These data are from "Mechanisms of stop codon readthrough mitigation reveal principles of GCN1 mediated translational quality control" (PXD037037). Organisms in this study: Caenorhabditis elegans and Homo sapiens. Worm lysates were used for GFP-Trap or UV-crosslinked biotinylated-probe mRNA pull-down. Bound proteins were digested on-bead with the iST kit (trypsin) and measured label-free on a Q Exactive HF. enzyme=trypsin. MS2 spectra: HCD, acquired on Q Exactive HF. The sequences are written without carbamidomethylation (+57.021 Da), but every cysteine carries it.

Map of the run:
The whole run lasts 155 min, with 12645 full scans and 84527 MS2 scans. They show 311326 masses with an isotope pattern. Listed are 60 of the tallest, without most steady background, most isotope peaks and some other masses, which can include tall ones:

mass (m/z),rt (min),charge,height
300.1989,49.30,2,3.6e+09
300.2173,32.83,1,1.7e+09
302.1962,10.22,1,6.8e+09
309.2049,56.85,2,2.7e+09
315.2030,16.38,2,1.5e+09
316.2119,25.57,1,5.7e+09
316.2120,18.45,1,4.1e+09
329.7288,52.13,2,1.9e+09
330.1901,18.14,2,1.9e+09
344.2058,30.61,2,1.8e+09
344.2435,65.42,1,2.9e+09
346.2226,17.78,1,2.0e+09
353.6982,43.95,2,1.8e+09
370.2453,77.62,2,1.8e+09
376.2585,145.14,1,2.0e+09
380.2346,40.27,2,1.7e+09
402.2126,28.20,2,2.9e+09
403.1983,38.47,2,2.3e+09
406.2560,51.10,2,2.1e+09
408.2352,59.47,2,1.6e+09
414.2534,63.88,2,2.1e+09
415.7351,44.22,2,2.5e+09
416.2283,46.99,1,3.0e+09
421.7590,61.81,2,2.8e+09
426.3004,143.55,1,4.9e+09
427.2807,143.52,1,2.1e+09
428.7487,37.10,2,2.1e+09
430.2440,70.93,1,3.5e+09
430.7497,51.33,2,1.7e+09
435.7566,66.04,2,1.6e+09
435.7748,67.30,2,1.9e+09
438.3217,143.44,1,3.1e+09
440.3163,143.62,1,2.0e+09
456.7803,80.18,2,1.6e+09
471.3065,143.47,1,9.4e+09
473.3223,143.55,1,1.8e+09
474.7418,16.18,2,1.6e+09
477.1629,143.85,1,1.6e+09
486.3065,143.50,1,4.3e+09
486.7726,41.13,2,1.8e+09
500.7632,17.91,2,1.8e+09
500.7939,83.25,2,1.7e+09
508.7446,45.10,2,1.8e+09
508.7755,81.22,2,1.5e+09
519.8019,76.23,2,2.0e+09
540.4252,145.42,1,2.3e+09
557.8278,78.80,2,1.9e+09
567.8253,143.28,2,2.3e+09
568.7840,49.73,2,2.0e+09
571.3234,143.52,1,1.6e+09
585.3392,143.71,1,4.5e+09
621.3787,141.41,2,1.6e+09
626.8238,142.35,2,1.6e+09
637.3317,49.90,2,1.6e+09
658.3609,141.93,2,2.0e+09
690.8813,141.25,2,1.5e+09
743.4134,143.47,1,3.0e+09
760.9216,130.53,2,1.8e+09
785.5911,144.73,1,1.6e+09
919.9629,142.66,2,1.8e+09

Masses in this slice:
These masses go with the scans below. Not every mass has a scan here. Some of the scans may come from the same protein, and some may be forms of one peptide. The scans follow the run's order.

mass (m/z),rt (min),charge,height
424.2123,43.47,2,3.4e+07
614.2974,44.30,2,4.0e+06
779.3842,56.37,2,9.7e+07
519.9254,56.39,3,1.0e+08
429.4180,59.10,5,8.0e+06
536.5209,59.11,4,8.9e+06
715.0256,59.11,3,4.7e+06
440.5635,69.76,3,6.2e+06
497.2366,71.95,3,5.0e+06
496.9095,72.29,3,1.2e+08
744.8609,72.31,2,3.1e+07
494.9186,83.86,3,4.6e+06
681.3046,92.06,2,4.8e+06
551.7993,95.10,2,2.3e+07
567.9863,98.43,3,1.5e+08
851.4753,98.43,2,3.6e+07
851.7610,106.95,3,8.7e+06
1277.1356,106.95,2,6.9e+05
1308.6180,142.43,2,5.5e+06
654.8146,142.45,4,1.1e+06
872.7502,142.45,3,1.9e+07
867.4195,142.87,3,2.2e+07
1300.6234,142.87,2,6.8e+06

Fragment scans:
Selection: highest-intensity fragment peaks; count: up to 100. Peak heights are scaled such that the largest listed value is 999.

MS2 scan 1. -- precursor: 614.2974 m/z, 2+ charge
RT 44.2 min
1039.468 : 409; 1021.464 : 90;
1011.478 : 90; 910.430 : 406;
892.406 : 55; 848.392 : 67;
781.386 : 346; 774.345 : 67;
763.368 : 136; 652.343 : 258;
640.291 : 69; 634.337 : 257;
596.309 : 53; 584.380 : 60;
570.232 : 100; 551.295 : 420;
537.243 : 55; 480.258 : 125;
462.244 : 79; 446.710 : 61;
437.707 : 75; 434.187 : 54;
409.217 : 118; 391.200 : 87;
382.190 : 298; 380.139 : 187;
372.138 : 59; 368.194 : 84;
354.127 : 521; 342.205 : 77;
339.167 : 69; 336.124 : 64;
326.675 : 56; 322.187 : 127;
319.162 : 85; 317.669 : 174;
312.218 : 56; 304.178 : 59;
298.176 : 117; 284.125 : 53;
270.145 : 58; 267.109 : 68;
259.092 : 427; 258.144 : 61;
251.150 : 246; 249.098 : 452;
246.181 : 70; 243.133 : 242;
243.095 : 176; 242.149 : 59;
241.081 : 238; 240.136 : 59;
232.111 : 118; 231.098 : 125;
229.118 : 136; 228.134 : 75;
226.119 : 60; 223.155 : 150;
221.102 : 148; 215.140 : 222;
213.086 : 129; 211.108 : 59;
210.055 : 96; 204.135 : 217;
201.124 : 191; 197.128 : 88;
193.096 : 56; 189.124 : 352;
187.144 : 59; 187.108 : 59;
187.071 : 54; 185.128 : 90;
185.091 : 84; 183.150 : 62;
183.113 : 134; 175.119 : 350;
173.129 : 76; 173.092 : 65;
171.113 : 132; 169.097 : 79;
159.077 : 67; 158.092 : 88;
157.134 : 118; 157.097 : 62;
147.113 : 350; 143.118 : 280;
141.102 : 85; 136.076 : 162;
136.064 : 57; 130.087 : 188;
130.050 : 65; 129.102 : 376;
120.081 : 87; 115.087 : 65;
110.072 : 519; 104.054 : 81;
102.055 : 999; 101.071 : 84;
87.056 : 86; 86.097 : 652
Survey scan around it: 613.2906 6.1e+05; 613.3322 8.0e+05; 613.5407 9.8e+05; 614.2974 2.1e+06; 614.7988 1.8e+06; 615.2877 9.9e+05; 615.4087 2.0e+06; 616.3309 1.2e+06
Top candidate: HLASAATEEEVA, probability 99%
Protein: Cytochrome b-c1 complex subunit 1, mitochondrial (ucr-1, P98080)
Annotation: 102.06 -> imm. E, 86.10 -> imm. L/I, 110.07 -> imm. H, 551.30 -> b6, 1039.47 -> b10, 910.43 -> b9, 189.12 -> y2, 781.39 -> b8, 382.19 -> b8-18^2, 652.34 -> b7, 634.34 -> b7-18, 251.15 -> b2, 317.67 -> b7-18^2, 223.16 -> a2, 763.37 -> b8-18, 171.11 -> y2-18, 322.19 -> b3, 480.26 -> b5, 409.22 -> b4, 1021.46 -> b10-18, 1011.48 -> a10, 391.20 -> b8^2, 462.24 -> b5-18, 446.71 -> b9-18^2, 304.18 -> b3-18, 326.68 -> b7^2

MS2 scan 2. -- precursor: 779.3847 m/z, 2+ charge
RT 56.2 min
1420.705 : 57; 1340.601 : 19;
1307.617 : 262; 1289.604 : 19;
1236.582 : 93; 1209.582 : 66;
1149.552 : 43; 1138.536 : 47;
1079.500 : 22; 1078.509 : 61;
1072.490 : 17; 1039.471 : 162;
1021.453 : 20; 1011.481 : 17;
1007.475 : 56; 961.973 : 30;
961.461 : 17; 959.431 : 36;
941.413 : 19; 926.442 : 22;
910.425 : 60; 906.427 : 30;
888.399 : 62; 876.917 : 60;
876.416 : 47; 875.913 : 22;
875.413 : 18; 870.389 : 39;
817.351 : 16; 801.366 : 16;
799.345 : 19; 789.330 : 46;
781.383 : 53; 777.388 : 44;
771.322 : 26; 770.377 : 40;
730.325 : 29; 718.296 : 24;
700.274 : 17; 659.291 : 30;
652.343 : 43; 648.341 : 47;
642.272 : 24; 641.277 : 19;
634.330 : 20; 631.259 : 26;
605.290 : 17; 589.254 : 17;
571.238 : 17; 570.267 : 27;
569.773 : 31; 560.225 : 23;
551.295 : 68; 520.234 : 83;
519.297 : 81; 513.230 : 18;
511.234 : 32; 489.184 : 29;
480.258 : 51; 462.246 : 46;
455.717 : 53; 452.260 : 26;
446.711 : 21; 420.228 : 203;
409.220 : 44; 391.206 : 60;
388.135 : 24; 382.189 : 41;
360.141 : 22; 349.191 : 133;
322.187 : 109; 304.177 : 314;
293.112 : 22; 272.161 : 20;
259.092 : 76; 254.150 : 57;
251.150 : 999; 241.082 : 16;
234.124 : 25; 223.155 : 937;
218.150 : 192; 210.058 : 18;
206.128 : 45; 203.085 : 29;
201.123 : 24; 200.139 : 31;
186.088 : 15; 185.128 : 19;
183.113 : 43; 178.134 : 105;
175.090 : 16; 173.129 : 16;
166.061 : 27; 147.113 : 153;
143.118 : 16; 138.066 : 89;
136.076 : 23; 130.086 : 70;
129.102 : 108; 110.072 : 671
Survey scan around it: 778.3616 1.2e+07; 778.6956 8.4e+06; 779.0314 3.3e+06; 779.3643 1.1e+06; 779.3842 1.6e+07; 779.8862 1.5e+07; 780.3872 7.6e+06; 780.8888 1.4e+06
Against scan 1, the neutral mass is about 330.17 Da heavier. The peaks in common include that scan's b3, b4, b5, b6, b7, b8, b9 and b10. Moved by the same mass: that scan's y2 to 519.30 (y5 here).
Top candidate: HLASAATEEEVAMAK, probability 99%
Protein: Cytochrome b-c1 complex subunit 1, mitochondrial (ucr-1, P98080)
Annotation: 251.15 -> b2, 223.16 -> a2, 110.07 -> imm. H, 304.18 -> b3-18, 1307.62 -> y13, 420.23 -> y4, 218.15 -> y2, 1039.47 -> b10, 147.11 -> y1, 349.19 -> y3, 322.19 -> b3, 129.10 -> y1-18, 1236.58 -> y12, 520.23 -> b10^2, 519.30 -> y5, 259.09 -> int(EE), 130.09 -> y1-17, 551.30 -> b6, 1209.58 -> b12, 1078.51 -> y10, 910.43 -> b9, 391.21 -> b4-18, 254.15 -> int(LAS-18), 1420.71 -> y14, 1007.48 -> y9, 781.38 -> b8, 455.72 -> b9^2, 480.26 -> b5, 648.34 -> y6, 1138.54 -> b11, 462.25 -> b5-18, 409.22 -> b4, 777.39 -> y7, 652.34 -> b7, 1149.55 -> y11, 382.19 -> b8-18^2, 770.38 -> precursor-18^2, 511.23 -> b10-18^2, 200.14 -> y2-18, 569.77 -> b11^2, 906.43 -> y8, 203.09 -> int(AM), 489.18 -> int(TEEE), 452.26 -> a5, 201.12 -> y2-17, 388.14 -> int(EEE), 360.14 -> int(TEE), 446.71 -> b9-18^2, 272.16 -> int(LAS), 634.33 -> b7-18, 1021.45 -> b10-18, 185.13 -> int(LA), 1289.60 -> y13-18, 605.29 -> b12^2, 1011.48 -> a10, 175.09 -> int(AM-28), 241.08 -> int(EE-18)

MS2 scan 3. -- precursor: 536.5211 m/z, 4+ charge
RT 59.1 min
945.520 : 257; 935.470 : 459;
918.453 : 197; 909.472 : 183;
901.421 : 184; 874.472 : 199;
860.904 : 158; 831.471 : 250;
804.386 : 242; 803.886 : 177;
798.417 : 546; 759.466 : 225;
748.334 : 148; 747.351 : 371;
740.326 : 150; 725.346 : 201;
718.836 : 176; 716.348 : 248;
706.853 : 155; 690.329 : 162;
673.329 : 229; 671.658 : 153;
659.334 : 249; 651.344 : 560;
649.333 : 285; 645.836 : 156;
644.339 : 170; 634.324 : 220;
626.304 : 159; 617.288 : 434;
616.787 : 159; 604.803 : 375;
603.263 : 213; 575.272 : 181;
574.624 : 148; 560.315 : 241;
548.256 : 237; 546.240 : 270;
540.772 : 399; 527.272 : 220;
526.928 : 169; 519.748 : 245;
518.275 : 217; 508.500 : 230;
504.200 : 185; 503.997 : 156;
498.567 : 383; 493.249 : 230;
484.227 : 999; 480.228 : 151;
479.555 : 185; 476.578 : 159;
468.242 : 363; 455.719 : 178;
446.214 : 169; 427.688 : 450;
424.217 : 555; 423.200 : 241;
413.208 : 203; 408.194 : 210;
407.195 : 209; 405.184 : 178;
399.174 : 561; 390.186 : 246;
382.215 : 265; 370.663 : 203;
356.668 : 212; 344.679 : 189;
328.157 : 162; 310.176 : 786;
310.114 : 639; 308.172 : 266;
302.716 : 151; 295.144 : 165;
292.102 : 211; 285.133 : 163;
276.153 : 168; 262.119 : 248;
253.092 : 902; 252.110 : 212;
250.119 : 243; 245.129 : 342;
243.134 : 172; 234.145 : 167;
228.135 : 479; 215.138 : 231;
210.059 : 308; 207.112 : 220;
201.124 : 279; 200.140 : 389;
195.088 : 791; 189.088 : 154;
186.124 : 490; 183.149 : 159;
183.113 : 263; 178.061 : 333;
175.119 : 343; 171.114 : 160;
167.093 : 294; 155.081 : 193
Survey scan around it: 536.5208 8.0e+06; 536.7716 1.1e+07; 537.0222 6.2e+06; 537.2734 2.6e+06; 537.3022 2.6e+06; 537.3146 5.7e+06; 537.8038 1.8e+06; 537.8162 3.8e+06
Top candidate: IGHDHGVHNLQHFNINYK, probability 99%
Protein: Cytochrome b-c1 complex subunit 1, mitochondrial (ucr-1, P98080)
Annotation: 484.23 -> b9^2, 310.18 -> y2, 310.11 -> int(GHD), 651.34 -> y5, 424.22 -> y3, 798.42 -> y6, 935.47 -> y7, 617.29 -> b6, 540.77 -> b10^2, 604.80 -> b11^2, 468.24 -> y7^2, 308.17 -> b3, 716.35 -> b7, 804.39 -> b14^2 iso1, 423.20 -> b4, 493.25 -> int(HNLQ), 673.33 -> b12^2, 634.32 -> y5-17, 407.20 -> y3-17, 918.45 -> y15^2, 405.18 -> b4-18, 803.89 -> b14^2, 171.11 -> b2, 476.58 -> y11^3, 645.84 -> y10^2

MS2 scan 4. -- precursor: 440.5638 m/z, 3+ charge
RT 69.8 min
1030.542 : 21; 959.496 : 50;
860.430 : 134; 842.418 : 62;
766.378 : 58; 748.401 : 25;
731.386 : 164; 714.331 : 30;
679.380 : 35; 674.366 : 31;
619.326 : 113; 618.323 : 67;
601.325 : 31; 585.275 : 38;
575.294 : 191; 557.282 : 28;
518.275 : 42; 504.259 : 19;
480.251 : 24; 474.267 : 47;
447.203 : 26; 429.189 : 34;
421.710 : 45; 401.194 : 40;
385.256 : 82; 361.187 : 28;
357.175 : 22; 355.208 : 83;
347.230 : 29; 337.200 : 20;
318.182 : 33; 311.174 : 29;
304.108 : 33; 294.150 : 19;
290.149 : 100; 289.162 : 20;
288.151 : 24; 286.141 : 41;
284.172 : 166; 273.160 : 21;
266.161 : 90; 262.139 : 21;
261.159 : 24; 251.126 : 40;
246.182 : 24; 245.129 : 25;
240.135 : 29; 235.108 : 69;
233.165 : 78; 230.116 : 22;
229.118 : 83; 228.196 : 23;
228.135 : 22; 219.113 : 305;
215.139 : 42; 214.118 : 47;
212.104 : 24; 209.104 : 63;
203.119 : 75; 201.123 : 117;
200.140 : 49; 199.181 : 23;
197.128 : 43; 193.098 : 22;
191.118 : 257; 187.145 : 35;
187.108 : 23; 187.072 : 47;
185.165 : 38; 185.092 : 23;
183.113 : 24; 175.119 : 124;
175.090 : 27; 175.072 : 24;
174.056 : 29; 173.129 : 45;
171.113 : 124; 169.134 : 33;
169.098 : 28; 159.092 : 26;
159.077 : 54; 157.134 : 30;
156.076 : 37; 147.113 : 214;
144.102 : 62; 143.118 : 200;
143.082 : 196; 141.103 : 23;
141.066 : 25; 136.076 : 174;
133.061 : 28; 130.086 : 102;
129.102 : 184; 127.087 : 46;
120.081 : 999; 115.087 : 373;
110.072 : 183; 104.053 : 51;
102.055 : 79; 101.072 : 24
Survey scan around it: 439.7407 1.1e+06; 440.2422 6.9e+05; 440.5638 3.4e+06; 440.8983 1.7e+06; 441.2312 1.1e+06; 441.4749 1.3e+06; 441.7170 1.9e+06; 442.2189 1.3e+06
Top candidate: AAFAVEGVGYAHK, probability 99%
Protein: Cytochrome b-c1 complex subunit 1, mitochondrial (ucr-1, P98080)
Annotation: 120.08 -> imm. F, 115.09 -> a2, 219.11 -> int(AF), 191.12 -> int(AF-28), 147.11 -> y1, 143.12 -> int(AV-28), 143.08 -> b2, 575.29 -> y5, 129.10 -> y1-18, 110.07 -> imm. H, 136.08 -> imm. Y, 284.17 -> y2, 731.39 -> y7, 860.43 -> y8, 171.11 -> int(AV), 201.12 -> int(VE-28), 130.09 -> y1-17, 290.15 -> b3, 266.16 -> y2-18, 355.21 -> y3, 229.12 -> int(VE), 102.06 -> imm. E, 235.11 -> int(YA), 209.10 -> int(AH), 842.42 -> y8-18, 159.08 -> int(EG-28), 959.50 -> y9, 214.12 -> int(GVG), 187.07 -> int(EG), 421.71 -> y8-18^2, 518.28 -> y4, 286.14 -> int(VEG), 251.13 -> y4-17^2, 429.19 -> int(GYAH), 318.18 -> int(FAV), 674.37 -> y6, 361.19 -> b4, 480.25 -> y9^2, 288.15 -> y5^2, 357.18 -> int(AVEG), 1030.54 -> y10, 337.20 -> y3-18

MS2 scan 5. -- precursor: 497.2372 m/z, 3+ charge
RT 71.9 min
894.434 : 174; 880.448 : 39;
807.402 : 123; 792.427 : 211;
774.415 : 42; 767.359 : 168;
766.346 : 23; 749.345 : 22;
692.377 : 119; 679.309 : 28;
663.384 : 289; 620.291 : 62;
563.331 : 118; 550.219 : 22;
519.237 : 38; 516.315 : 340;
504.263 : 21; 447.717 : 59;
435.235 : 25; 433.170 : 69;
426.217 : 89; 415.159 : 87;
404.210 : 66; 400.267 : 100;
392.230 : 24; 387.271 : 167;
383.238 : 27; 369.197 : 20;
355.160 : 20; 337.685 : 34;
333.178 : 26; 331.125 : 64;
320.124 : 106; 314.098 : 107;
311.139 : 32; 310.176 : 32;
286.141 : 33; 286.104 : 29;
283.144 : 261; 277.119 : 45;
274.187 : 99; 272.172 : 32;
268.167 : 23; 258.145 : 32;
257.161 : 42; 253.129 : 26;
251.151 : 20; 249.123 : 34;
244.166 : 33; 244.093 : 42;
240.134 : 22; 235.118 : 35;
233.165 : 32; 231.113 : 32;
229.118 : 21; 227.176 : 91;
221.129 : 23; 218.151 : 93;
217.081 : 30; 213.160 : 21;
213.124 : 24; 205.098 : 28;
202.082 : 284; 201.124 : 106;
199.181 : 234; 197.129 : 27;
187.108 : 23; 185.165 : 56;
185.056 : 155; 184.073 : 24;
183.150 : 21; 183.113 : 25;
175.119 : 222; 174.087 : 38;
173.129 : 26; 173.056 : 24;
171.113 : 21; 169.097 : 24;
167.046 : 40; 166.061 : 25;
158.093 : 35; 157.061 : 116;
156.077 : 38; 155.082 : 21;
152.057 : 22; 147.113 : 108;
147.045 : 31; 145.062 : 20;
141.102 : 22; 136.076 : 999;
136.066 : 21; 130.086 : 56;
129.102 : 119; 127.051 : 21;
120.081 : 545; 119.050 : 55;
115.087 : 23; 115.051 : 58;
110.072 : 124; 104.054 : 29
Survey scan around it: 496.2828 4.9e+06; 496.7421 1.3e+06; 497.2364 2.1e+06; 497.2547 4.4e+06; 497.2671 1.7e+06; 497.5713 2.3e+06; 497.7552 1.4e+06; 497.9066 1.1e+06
Top candidate: YFGDLSN(deam)EYPRK, probability 99%
Protein: Cytochrome b-c1 complex subunit 1, mitochondrial (ucr-1, P98080)
Annotation: 136.08 -> imm. Y, 120.08 -> imm. F, 283.14 -> a2, 894.43 -> y7, 807.40 -> y6, 129.10 -> y1-18, 692.38 -> y5, 563.33 -> y4, 147.11 -> y1, 320.12 -> int(FGD), 400.27 -> y3, 404.21 -> y6^2, 447.72 -> y7^2, 130.09 -> y1-17, 337.69 -> y5-18^2, 286.14 -> int(GDL), 311.14 -> b2, 383.24 -> y3-17, 504.26 -> y8^2

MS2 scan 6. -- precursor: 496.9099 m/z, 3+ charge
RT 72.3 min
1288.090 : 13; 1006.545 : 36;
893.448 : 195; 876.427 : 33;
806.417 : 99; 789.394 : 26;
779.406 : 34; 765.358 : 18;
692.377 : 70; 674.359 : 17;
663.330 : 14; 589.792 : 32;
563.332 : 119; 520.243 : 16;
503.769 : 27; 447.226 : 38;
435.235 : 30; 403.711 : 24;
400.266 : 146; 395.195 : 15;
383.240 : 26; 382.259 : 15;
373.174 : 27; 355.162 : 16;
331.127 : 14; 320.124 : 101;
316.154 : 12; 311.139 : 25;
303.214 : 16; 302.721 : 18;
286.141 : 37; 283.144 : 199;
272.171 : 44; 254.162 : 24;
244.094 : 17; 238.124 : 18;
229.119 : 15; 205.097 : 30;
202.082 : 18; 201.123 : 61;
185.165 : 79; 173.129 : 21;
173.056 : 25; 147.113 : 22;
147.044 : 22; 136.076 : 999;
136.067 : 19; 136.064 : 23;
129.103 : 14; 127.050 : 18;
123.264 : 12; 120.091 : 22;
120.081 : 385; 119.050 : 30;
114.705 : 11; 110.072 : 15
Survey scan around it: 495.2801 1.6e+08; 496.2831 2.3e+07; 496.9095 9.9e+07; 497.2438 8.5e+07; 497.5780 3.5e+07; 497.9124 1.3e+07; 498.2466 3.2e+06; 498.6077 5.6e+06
Relative to scan 5, the neutral mass is about 0.98 Da lighter. Recurring here: that scan's b2, y1, y3, y4 and y5. Moved by the same mass, divided by the ion's charge: scan 5's y6 to 806.42, y6^2 to 403.71, y7 to 893.45, y7^2 to 447.23, y8^2 to 503.77.
Top candidate: YFGDLSNEYPRK, probability 99%
Protein: Cytochrome b-c1 complex subunit 1, mitochondrial (ucr-1, P98080)
Annotation: 136.08 -> imm. Y, 120.08 -> imm. F, 283.14 -> a2, 893.45 -> y7, 400.27 -> y3, 563.33 -> y4, 320.12 -> int(FGD), 806.42 -> y6, 692.38 -> y5, 201.12 -> int(LS), 447.23 -> y7^2, 286.14 -> int(GDL), 876.43 -> y7-17, 589.79 -> y10^2, 205.10 -> int(FG), 503.77 -> y8^2, 373.17 -> int(GDLS), 789.39 -> y6-17, 383.24 -> y3-17, 173.06 -> int(GD), 311.14 -> b2, 403.71 -> y6^2, 254.16 -> int(PR), 147.11 -> y1, 173.13 -> int(LS-28), 202.08 -> int(SN), 674.36 -> y5-18, 244.09 -> int(NE), 303.21 -> y2, 382.26 -> y3-18, 229.12 -> int(DL), 395.20 -> y6-17^2, 663.33 -> y11^2, 129.10 -> y1-18, 331.13 -> int(SNE)

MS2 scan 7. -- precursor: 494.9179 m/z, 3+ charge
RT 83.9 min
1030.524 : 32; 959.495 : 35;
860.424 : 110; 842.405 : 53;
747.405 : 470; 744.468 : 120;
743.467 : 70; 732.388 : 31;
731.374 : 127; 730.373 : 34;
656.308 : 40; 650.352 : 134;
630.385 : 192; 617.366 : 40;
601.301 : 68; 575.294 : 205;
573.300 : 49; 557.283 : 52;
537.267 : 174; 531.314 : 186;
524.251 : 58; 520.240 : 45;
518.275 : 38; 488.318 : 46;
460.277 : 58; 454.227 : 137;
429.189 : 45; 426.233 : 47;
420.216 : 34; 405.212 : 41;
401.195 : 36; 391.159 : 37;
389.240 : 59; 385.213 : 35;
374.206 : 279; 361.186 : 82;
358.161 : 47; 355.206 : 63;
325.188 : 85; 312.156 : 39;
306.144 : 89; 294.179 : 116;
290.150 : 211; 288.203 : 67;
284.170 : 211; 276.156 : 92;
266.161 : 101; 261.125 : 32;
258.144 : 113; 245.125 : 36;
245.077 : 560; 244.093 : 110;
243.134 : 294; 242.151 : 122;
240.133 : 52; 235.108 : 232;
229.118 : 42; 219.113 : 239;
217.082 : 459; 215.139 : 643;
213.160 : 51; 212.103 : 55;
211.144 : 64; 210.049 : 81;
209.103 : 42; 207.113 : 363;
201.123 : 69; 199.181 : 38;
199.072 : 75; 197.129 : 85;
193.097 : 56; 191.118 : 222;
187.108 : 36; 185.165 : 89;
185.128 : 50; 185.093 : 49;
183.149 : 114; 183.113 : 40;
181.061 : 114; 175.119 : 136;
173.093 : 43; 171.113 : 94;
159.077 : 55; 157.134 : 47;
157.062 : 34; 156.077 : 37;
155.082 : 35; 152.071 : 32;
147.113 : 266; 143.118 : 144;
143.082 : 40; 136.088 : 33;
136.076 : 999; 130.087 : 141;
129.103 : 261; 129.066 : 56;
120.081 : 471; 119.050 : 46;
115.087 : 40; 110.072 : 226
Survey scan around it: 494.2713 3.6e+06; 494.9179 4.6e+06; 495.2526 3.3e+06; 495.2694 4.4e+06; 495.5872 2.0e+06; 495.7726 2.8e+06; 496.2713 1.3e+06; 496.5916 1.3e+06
Relative to scan 4, this peptide measures about 163.06 Da heavier. Recurring here: that scan's y2, y3, y4, y5, y7, y8, y9 and y10. Moved by the same mass: scan 4's b2 to 306.14 (b3 here), b4 to 524.25 (b5 here).
Top candidate: YAAFAVEGVGYAHK, probability 99%
Protein: Cytochrome b-c1 complex subunit 1, mitochondrial (ucr-1, P98080)
Annotation: 136.08 -> imm. Y, 120.08 -> imm. F, 207.11 -> a2, 147.11 -> y1, 129.10 -> y1-18, 235.11 -> b2, 110.07 -> imm. H, 290.15 -> int(AAF), 284.17 -> y2, 575.29 -> y5, 130.09 -> y1-17, 731.37 -> y7, 860.42 -> y8, 266.16 -> y2-18, 306.14 -> b3, 361.19 -> int(AAFA), 355.21 -> y3, 524.25 -> b5, 842.41 -> y8-18, 429.19 -> int(GYAH), 518.28 -> y4, 959.50 -> y9, 1030.52 -> y10

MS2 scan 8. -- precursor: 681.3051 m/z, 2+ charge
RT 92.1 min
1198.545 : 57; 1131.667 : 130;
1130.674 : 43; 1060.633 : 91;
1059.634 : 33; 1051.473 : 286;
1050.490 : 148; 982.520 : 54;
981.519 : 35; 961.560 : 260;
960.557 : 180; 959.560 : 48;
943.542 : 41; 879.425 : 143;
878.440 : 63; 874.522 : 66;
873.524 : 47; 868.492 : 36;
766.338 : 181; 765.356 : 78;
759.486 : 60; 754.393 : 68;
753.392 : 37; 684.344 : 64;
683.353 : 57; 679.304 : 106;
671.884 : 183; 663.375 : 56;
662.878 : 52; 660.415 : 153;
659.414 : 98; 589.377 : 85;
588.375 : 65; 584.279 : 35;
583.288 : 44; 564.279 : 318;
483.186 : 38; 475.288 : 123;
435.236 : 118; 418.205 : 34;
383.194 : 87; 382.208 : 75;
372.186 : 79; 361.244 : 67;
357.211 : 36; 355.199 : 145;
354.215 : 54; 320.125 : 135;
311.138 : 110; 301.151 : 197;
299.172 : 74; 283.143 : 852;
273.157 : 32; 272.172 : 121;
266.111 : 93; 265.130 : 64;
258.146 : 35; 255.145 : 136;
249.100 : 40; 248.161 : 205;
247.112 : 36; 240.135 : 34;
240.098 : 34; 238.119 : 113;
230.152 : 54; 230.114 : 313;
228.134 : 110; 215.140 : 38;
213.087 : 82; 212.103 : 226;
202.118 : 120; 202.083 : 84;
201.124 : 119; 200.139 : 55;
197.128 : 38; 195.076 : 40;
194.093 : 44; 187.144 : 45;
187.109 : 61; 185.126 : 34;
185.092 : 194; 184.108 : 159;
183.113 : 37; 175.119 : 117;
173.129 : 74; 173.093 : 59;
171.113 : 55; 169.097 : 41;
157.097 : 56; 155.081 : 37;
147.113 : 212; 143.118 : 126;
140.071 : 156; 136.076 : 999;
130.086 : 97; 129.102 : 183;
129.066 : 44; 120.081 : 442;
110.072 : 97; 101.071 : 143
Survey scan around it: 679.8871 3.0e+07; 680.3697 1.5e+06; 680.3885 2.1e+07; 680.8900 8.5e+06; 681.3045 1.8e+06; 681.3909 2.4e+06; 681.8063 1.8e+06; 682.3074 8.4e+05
Against scan 5, this peptide measures about 128.09 Da lighter. Shared peaks include scan 5's b2. Shifted by that mass: that scan's y3 to 272.17 (y2 here), y4 to 435.24 (y3 here), y5 to 564.28 (y4 here), y6 to 679.30 (y5 here), y7 to 766.34 (y6 here).
Top candidate: YFGDLSN(deam)EYPR, probability 99%
Protein: Cytochrome b-c1 complex subunit 1, mitochondrial (ucr-1, P98080)
Annotation: 136.08 -> imm. Y, 283.14 -> a2, 120.08 -> imm. F, 564.28 -> y4, 1051.47 -> y9, 766.34 -> y6, 879.43 -> y7, 255.15 -> y2-17, 320.13 -> int(FGD), 272.17 -> y2, 435.24 -> y3, 175.12 -> y1, 311.14 -> b2, 679.30 -> y5, 1198.55 -> y10, 483.19 -> b4, 418.21 -> y3-17

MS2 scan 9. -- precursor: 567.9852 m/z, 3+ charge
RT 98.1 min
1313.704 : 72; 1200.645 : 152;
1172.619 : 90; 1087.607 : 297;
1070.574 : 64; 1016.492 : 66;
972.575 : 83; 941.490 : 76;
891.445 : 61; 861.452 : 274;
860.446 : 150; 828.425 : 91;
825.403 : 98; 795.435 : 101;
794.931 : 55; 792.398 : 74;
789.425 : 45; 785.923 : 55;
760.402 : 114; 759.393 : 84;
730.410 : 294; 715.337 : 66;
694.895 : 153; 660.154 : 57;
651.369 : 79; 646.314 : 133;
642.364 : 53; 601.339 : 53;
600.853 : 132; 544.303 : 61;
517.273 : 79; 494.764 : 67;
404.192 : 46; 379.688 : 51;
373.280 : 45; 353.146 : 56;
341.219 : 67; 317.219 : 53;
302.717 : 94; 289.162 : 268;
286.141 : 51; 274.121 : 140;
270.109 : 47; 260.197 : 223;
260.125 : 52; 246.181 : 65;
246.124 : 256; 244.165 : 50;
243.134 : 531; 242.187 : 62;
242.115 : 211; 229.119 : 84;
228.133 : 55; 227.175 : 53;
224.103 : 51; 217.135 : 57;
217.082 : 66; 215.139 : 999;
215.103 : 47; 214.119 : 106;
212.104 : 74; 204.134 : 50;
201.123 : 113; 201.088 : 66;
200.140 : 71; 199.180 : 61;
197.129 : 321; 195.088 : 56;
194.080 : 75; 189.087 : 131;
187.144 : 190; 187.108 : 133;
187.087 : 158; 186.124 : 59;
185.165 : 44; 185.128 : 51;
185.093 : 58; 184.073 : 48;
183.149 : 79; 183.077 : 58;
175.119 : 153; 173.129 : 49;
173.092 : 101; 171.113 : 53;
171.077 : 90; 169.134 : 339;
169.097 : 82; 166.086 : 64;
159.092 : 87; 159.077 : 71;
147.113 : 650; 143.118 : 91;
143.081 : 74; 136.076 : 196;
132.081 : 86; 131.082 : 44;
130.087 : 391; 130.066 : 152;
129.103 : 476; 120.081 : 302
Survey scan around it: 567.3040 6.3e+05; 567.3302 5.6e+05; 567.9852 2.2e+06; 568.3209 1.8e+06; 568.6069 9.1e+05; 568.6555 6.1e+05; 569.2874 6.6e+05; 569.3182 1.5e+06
Top candidate: LEASTIDTERVNLLK, probability 99%
Protein: Cytochrome b-c1 complex subunit 1, mitochondrial (ucr-1, P98080)
Annotation: 215.14 -> a2, 147.11 -> y1, 243.13 -> b2, 129.10 -> y1-18, 130.09 -> y1-17, 1087.61 -> y9, 730.41 -> y13^2, 260.20 -> y2, 242.12 -> int(AST-18), 187.14 -> y3^2, 694.90 -> y12^2, 600.85 -> y10^2, 795.44 -> y14^2 iso1, 972.58 -> y8, 651.37 -> y11^2, 341.22 -> int(NLL), 1070.57 -> y9-17, 242.19 -> y2-18, 544.30 -> y9^2, 785.92 -> y14-18^2, 794.93 -> y14^2, 642.36 -> y11-18^2, 260.13 -> int(AST), 244.17 -> y4^2, 373.28 -> y3

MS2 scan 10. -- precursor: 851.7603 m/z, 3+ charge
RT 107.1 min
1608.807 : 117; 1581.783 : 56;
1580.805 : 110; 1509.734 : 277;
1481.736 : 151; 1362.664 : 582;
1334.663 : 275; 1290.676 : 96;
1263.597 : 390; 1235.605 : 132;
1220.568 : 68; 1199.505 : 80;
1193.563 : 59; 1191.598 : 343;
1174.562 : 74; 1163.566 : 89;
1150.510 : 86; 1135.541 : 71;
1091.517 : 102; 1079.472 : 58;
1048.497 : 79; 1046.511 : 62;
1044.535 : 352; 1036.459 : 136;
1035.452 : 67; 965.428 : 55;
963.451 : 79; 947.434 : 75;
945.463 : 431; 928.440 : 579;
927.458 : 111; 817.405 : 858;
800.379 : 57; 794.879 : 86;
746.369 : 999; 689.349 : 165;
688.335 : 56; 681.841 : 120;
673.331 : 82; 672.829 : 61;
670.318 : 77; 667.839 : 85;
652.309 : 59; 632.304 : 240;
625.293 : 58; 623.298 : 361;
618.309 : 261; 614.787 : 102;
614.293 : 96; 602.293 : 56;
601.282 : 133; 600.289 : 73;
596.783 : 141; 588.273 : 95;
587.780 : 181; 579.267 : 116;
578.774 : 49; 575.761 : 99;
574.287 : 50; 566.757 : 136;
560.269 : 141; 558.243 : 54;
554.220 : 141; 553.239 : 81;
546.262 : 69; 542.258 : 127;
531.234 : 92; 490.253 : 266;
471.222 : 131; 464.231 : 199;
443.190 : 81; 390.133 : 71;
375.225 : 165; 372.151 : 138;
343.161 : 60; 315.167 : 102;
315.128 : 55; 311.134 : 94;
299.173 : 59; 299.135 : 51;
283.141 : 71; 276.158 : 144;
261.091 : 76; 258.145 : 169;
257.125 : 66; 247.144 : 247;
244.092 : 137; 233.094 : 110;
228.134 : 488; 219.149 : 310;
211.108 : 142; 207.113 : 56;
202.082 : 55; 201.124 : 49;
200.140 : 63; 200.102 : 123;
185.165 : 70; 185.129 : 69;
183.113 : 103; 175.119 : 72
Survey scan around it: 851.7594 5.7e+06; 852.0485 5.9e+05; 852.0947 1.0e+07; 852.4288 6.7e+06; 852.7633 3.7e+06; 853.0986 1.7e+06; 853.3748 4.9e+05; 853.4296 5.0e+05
Top candidate: LNSFTERDQTAVFVQAGAQDVEK, probability 99%
Protein: Cytochrome b-c1 complex subunit 1, mitochondrial (ucr-1, P98080)
Annotation: 746.37 -> y7, 817.41 -> y8, 1362.66 -> b12, 928.44 -> y9-17, 228.13 -> b2, 945.46 -> y9, 1263.60 -> b11, 623.30 -> b11-18^2, 1044.54 -> y10, 1191.60 -> y11, 219.15 -> int(VF-28), 1509.73 -> b13, 1334.66 -> a12, 490.25 -> y4, 618.31 -> y5, 247.14 -> int(VF), 632.30 -> b11^2, 464.23 -> y9-18^2, 587.78 -> b10-18^2, 258.15 -> y2-18, 375.23 -> y3, 689.35 -> y6, 1481.74 -> a13, 276.16 -> y2, 211.11 -> b2-17, 596.78 -> b10^2, 372.15 -> int(GAQD), 244.09 -> int(DQ), 601.28 -> y5-17, 1235.61 -> a11, 200.10 -> int(QA), 681.84 -> b12^2, 1608.81 -> b14, 927.46 -> y9-18, 1580.81 -> a14, 1091.52 -> b9, 315.17 -> b3, 1290.68 -> y12, 588.27 -> b10-17^2, 1163.57 -> y21^2, 673.33 -> b12-17^2, 963.45 -> b8, 1174.56 -> b10-18, 546.26 -> b9^2, 257.13 -> int(QAG), 200.14 -> a2, 1046.51 -> y19^2, 672.83 -> b12-18^2, 343.16 -> int(QDV), 299.17 -> int(VQA), 800.38 -> y8-17, 202.08 -> int(NS), 315.13 -> int(AQD)

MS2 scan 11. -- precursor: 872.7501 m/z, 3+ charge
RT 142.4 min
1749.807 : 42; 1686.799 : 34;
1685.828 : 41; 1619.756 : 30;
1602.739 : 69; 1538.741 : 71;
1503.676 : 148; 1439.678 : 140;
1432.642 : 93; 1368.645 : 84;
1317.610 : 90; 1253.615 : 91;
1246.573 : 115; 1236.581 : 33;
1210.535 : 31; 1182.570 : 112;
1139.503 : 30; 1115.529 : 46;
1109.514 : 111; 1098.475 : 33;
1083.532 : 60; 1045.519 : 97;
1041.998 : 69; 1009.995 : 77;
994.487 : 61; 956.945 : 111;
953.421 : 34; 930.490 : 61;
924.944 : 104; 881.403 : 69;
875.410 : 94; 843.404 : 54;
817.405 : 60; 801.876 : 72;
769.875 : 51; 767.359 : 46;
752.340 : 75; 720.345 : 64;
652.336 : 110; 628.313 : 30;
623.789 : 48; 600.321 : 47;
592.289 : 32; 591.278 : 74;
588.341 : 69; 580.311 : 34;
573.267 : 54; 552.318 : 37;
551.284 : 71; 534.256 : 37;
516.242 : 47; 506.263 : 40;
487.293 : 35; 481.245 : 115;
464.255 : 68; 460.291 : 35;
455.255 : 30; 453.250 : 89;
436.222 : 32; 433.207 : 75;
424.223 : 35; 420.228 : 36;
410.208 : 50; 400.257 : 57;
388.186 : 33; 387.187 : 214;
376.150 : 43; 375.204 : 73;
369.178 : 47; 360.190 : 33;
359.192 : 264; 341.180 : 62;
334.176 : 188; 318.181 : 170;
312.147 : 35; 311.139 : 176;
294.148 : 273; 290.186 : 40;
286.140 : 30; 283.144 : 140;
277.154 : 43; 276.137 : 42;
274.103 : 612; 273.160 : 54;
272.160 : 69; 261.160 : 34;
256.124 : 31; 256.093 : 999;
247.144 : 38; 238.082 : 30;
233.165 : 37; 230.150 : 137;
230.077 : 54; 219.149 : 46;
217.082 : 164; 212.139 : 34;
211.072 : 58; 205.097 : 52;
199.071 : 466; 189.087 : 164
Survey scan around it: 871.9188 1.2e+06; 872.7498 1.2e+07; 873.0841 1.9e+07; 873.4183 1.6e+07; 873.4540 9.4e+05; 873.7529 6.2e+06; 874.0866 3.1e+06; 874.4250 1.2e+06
Top candidate: DTGLFGIYFVADAHDLNDTSGIM(ox)K, probability 99%
Protein: Cytochrome b-c1 complex subunit 1, mitochondrial (ucr-1, P98080)
Annotation: 256.09 -> b3-18, 274.10 -> b3, 199.07 -> b2-18, 294.15 -> y2, 359.19 -> a4, 387.19 -> b4, 334.18 -> int(GIY), 311.14 -> int(YF), 318.18 -> int(GLF), 189.09 -> a2, 217.08 -> b2, 1503.68 -> y14, 1439.68 -> y14-64, 283.14 -> int(YF-28), 230.15 -> y2-64, 1246.57 -> y11, 481.25 -> int(FGIY), 1182.57 -> y11-64, 956.95 -> y17^2, 1109.51 -> y10, 652.34 -> y6, 924.94 -> y17-64^2, 1045.52 -> y10-64, 875.41 -> y16^2, 1432.64 -> y13, 1253.62 -> y12-64, 1317.61 -> y12, 1368.65 -> y13-64, 1010.00 -> y19-64^2, 752.34 -> y14^2, 433.21 -> int(FVAD), 591.28 -> b6, 375.20 -> int(GLFG), 801.88 -> y15^2, 1538.74 -> y15-64, 551.28 -> y5, 272.16 -> int(TGL), 881.40 -> y8, 1602.74 -> y15, 1042.00 -> y19^2, 464.26 -> y4, 720.35 -> y14-64^2, 994.49 -> y9, 930.49 -> y9-64, 1083.53 -> y20-64^2, 817.41 -> y8-64, 400.26 -> y4-64, 573.27 -> b6-18, 843.40 -> y16-64^2, 230.08 -> int(ND), 205.10 -> int(FG), 769.88 -> y15-64^2, 410.21 -> int(YFV), 623.79 -> y11^2, 516.24 -> b5-18, 369.18 -> b4-18, 767.36 -> y7, 219.15 -> int(FV-28), 1115.53 -> y20^2, 277.15 -> int(IY), 276.14 -> y2-18, 1749.81 -> y16, 506.26 -> a5, 247.14 -> int(FV), 534.26 -> b5, 233.17 -> int(LF-28), 424.22 -> int(IYF), 261.16 -> int(LF), 286.14 -> int(VAD)

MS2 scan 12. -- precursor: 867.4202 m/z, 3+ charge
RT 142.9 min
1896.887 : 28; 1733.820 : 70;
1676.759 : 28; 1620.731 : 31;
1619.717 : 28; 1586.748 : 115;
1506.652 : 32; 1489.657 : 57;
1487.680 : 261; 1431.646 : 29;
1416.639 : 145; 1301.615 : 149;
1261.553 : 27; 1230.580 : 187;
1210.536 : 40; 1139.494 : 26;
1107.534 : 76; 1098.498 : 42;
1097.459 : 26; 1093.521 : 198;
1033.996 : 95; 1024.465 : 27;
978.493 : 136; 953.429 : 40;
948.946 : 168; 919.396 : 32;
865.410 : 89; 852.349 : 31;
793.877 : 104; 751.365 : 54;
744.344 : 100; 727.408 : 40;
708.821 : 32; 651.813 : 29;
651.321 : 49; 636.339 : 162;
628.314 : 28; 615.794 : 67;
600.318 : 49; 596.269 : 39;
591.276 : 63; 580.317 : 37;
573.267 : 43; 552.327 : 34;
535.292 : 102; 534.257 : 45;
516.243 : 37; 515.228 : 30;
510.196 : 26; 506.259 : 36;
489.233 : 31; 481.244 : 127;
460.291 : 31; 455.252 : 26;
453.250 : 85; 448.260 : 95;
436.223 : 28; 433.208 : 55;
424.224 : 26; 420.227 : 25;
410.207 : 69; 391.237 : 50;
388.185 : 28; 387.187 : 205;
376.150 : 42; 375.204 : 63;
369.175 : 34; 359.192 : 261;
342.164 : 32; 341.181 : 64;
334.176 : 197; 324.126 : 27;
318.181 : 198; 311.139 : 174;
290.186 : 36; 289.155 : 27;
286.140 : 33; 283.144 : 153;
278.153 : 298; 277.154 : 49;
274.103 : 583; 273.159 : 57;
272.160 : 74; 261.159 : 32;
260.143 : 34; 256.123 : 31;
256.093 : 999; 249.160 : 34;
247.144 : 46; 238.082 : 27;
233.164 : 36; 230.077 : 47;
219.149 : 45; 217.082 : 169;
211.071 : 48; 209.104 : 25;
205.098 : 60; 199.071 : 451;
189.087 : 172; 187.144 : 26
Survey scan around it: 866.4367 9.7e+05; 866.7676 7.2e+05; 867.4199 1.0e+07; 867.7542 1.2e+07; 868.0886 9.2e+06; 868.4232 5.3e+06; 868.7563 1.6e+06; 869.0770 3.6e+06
Against scan 11, the neutral mass is about 15.99 Da lighter. Recurring here: that scan's b2, b3, b4, b5 and b6. Moved by the same mass: scan 11's y2 to 278.15, y4 to 448.26, y5 to 535.29, y6 to 636.34, y7 to 751.37.
Top candidate: DTGLFGIYFVADAHDLNDTSGIMK, probability 99%
Protein: Cytochrome b-c1 complex subunit 1, mitochondrial (ucr-1, P98080)
Annotation: 256.09 -> b3-18, 274.10 -> b3, 199.07 -> b2-18, 278.15 -> y2, 1487.68 -> y14, 359.19 -> a4, 387.19 -> b4, 318.18 -> int(GLF), 1093.52 -> y10, 334.18 -> int(GIY), 1230.58 -> y11, 311.14 -> int(YF), 189.09 -> a2, 217.08 -> b2, 948.95 -> y17^2, 636.34 -> y6, 283.14 -> int(YF-28), 1301.62 -> y12, 1416.64 -> y13, 978.49 -> y9, 481.24 -> int(FGIY), 1586.75 -> y15, 793.88 -> y15^2, 535.29 -> y5, 744.34 -> y14^2, 448.26 -> y4, 1034.00 -> y19^2, 865.41 -> y8, 1107.53 -> y20^2, 272.16 -> int(TGL), 1733.82 -> y16, 410.21 -> int(YFV), 615.79 -> y11^2, 591.28 -> b6, 375.20 -> int(GLFG), 205.10 -> int(FG), 433.21 -> y8^2, 751.37 -> y7, 391.24 -> y3, 277.15 -> int(IY), 230.08 -> int(ND), 247.14 -> int(FV), 219.15 -> int(FV-28), 534.26 -> b5, 573.27 -> b6-18, 516.24 -> b5-18, 233.16 -> int(LF-28), 506.26 -> a5, 369.18 -> b4-18, 260.14 -> y2-18, 249.16 -> int(IY-28), 286.14 -> int(VAD), 261.16 -> int(LF), 708.82 -> y13^2, 1896.89 -> y17, 1024.47 -> b19-18^2, 424.22 -> int(IYF), 209.10 -> int(AH)

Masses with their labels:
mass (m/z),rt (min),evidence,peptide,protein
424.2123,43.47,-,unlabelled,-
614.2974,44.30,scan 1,HLASAATEEEVA,ucr-1
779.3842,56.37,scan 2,HLASAATEEEVAMAK,ucr-1
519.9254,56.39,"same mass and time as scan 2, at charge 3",HLASAATEEEVAMAK,ucr-1
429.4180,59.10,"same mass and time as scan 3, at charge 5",IGHDHGVHNLQHFNINYK,ucr-1
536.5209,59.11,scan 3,IGHDHGVHNLQHFNINYK,ucr-1
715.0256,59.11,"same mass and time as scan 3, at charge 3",IGHDHGVHNLQHFNINYK,ucr-1
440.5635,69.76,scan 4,AAFAVEGVGYAHK,ucr-1
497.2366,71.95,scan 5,YFGDLSN(deam)EYPRK,ucr-1
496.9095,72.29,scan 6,YFGDLSNEYPRK,ucr-1
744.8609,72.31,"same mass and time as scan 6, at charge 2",YFGDLSNEYPRK,ucr-1
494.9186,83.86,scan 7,YAAFAVEGVGYAHK,ucr-1
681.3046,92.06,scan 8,YFGDLSN(deam)EYPR,ucr-1
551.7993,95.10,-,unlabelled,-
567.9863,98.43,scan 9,LEASTIDTERVNLLK,ucr-1
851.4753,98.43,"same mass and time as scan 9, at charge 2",LEASTIDTERVNLLK,ucr-1
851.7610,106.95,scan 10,LNSFTERDQTAVFVQAGAQDVEK,ucr-1
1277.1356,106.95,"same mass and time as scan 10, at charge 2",LNSFTERDQTAVFVQAGAQDVEK,ucr-1
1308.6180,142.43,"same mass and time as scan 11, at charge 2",DTGLFGIYFVADAHDLNDTSGIM(ox)K,ucr-1
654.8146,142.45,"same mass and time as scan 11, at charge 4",DTGLFGIYFVADAHDLNDTSGIM(ox)K,ucr-1
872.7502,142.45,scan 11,DTGLFGIYFVADAHDLNDTSGIM(ox)K,ucr-1
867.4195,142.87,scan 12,DTGLFGIYFVADAHDLNDTSGIMK,ucr-1
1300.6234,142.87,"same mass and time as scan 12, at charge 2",DTGLFGIYFVADAHDLNDTSGIMK,ucr-1

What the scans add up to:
- Scans 1, 2, 3, 4, 5, 6, 7, 8, 9, 10, 11 and 12: 10 peptides of Cytochrome b-c1 complex subunit 1, mitochondrial (ucr-1, P98080). These scans cover residues 110-132, 146-160, 238-249, 274-287, 320-361 and 369-383 of its 471 residues.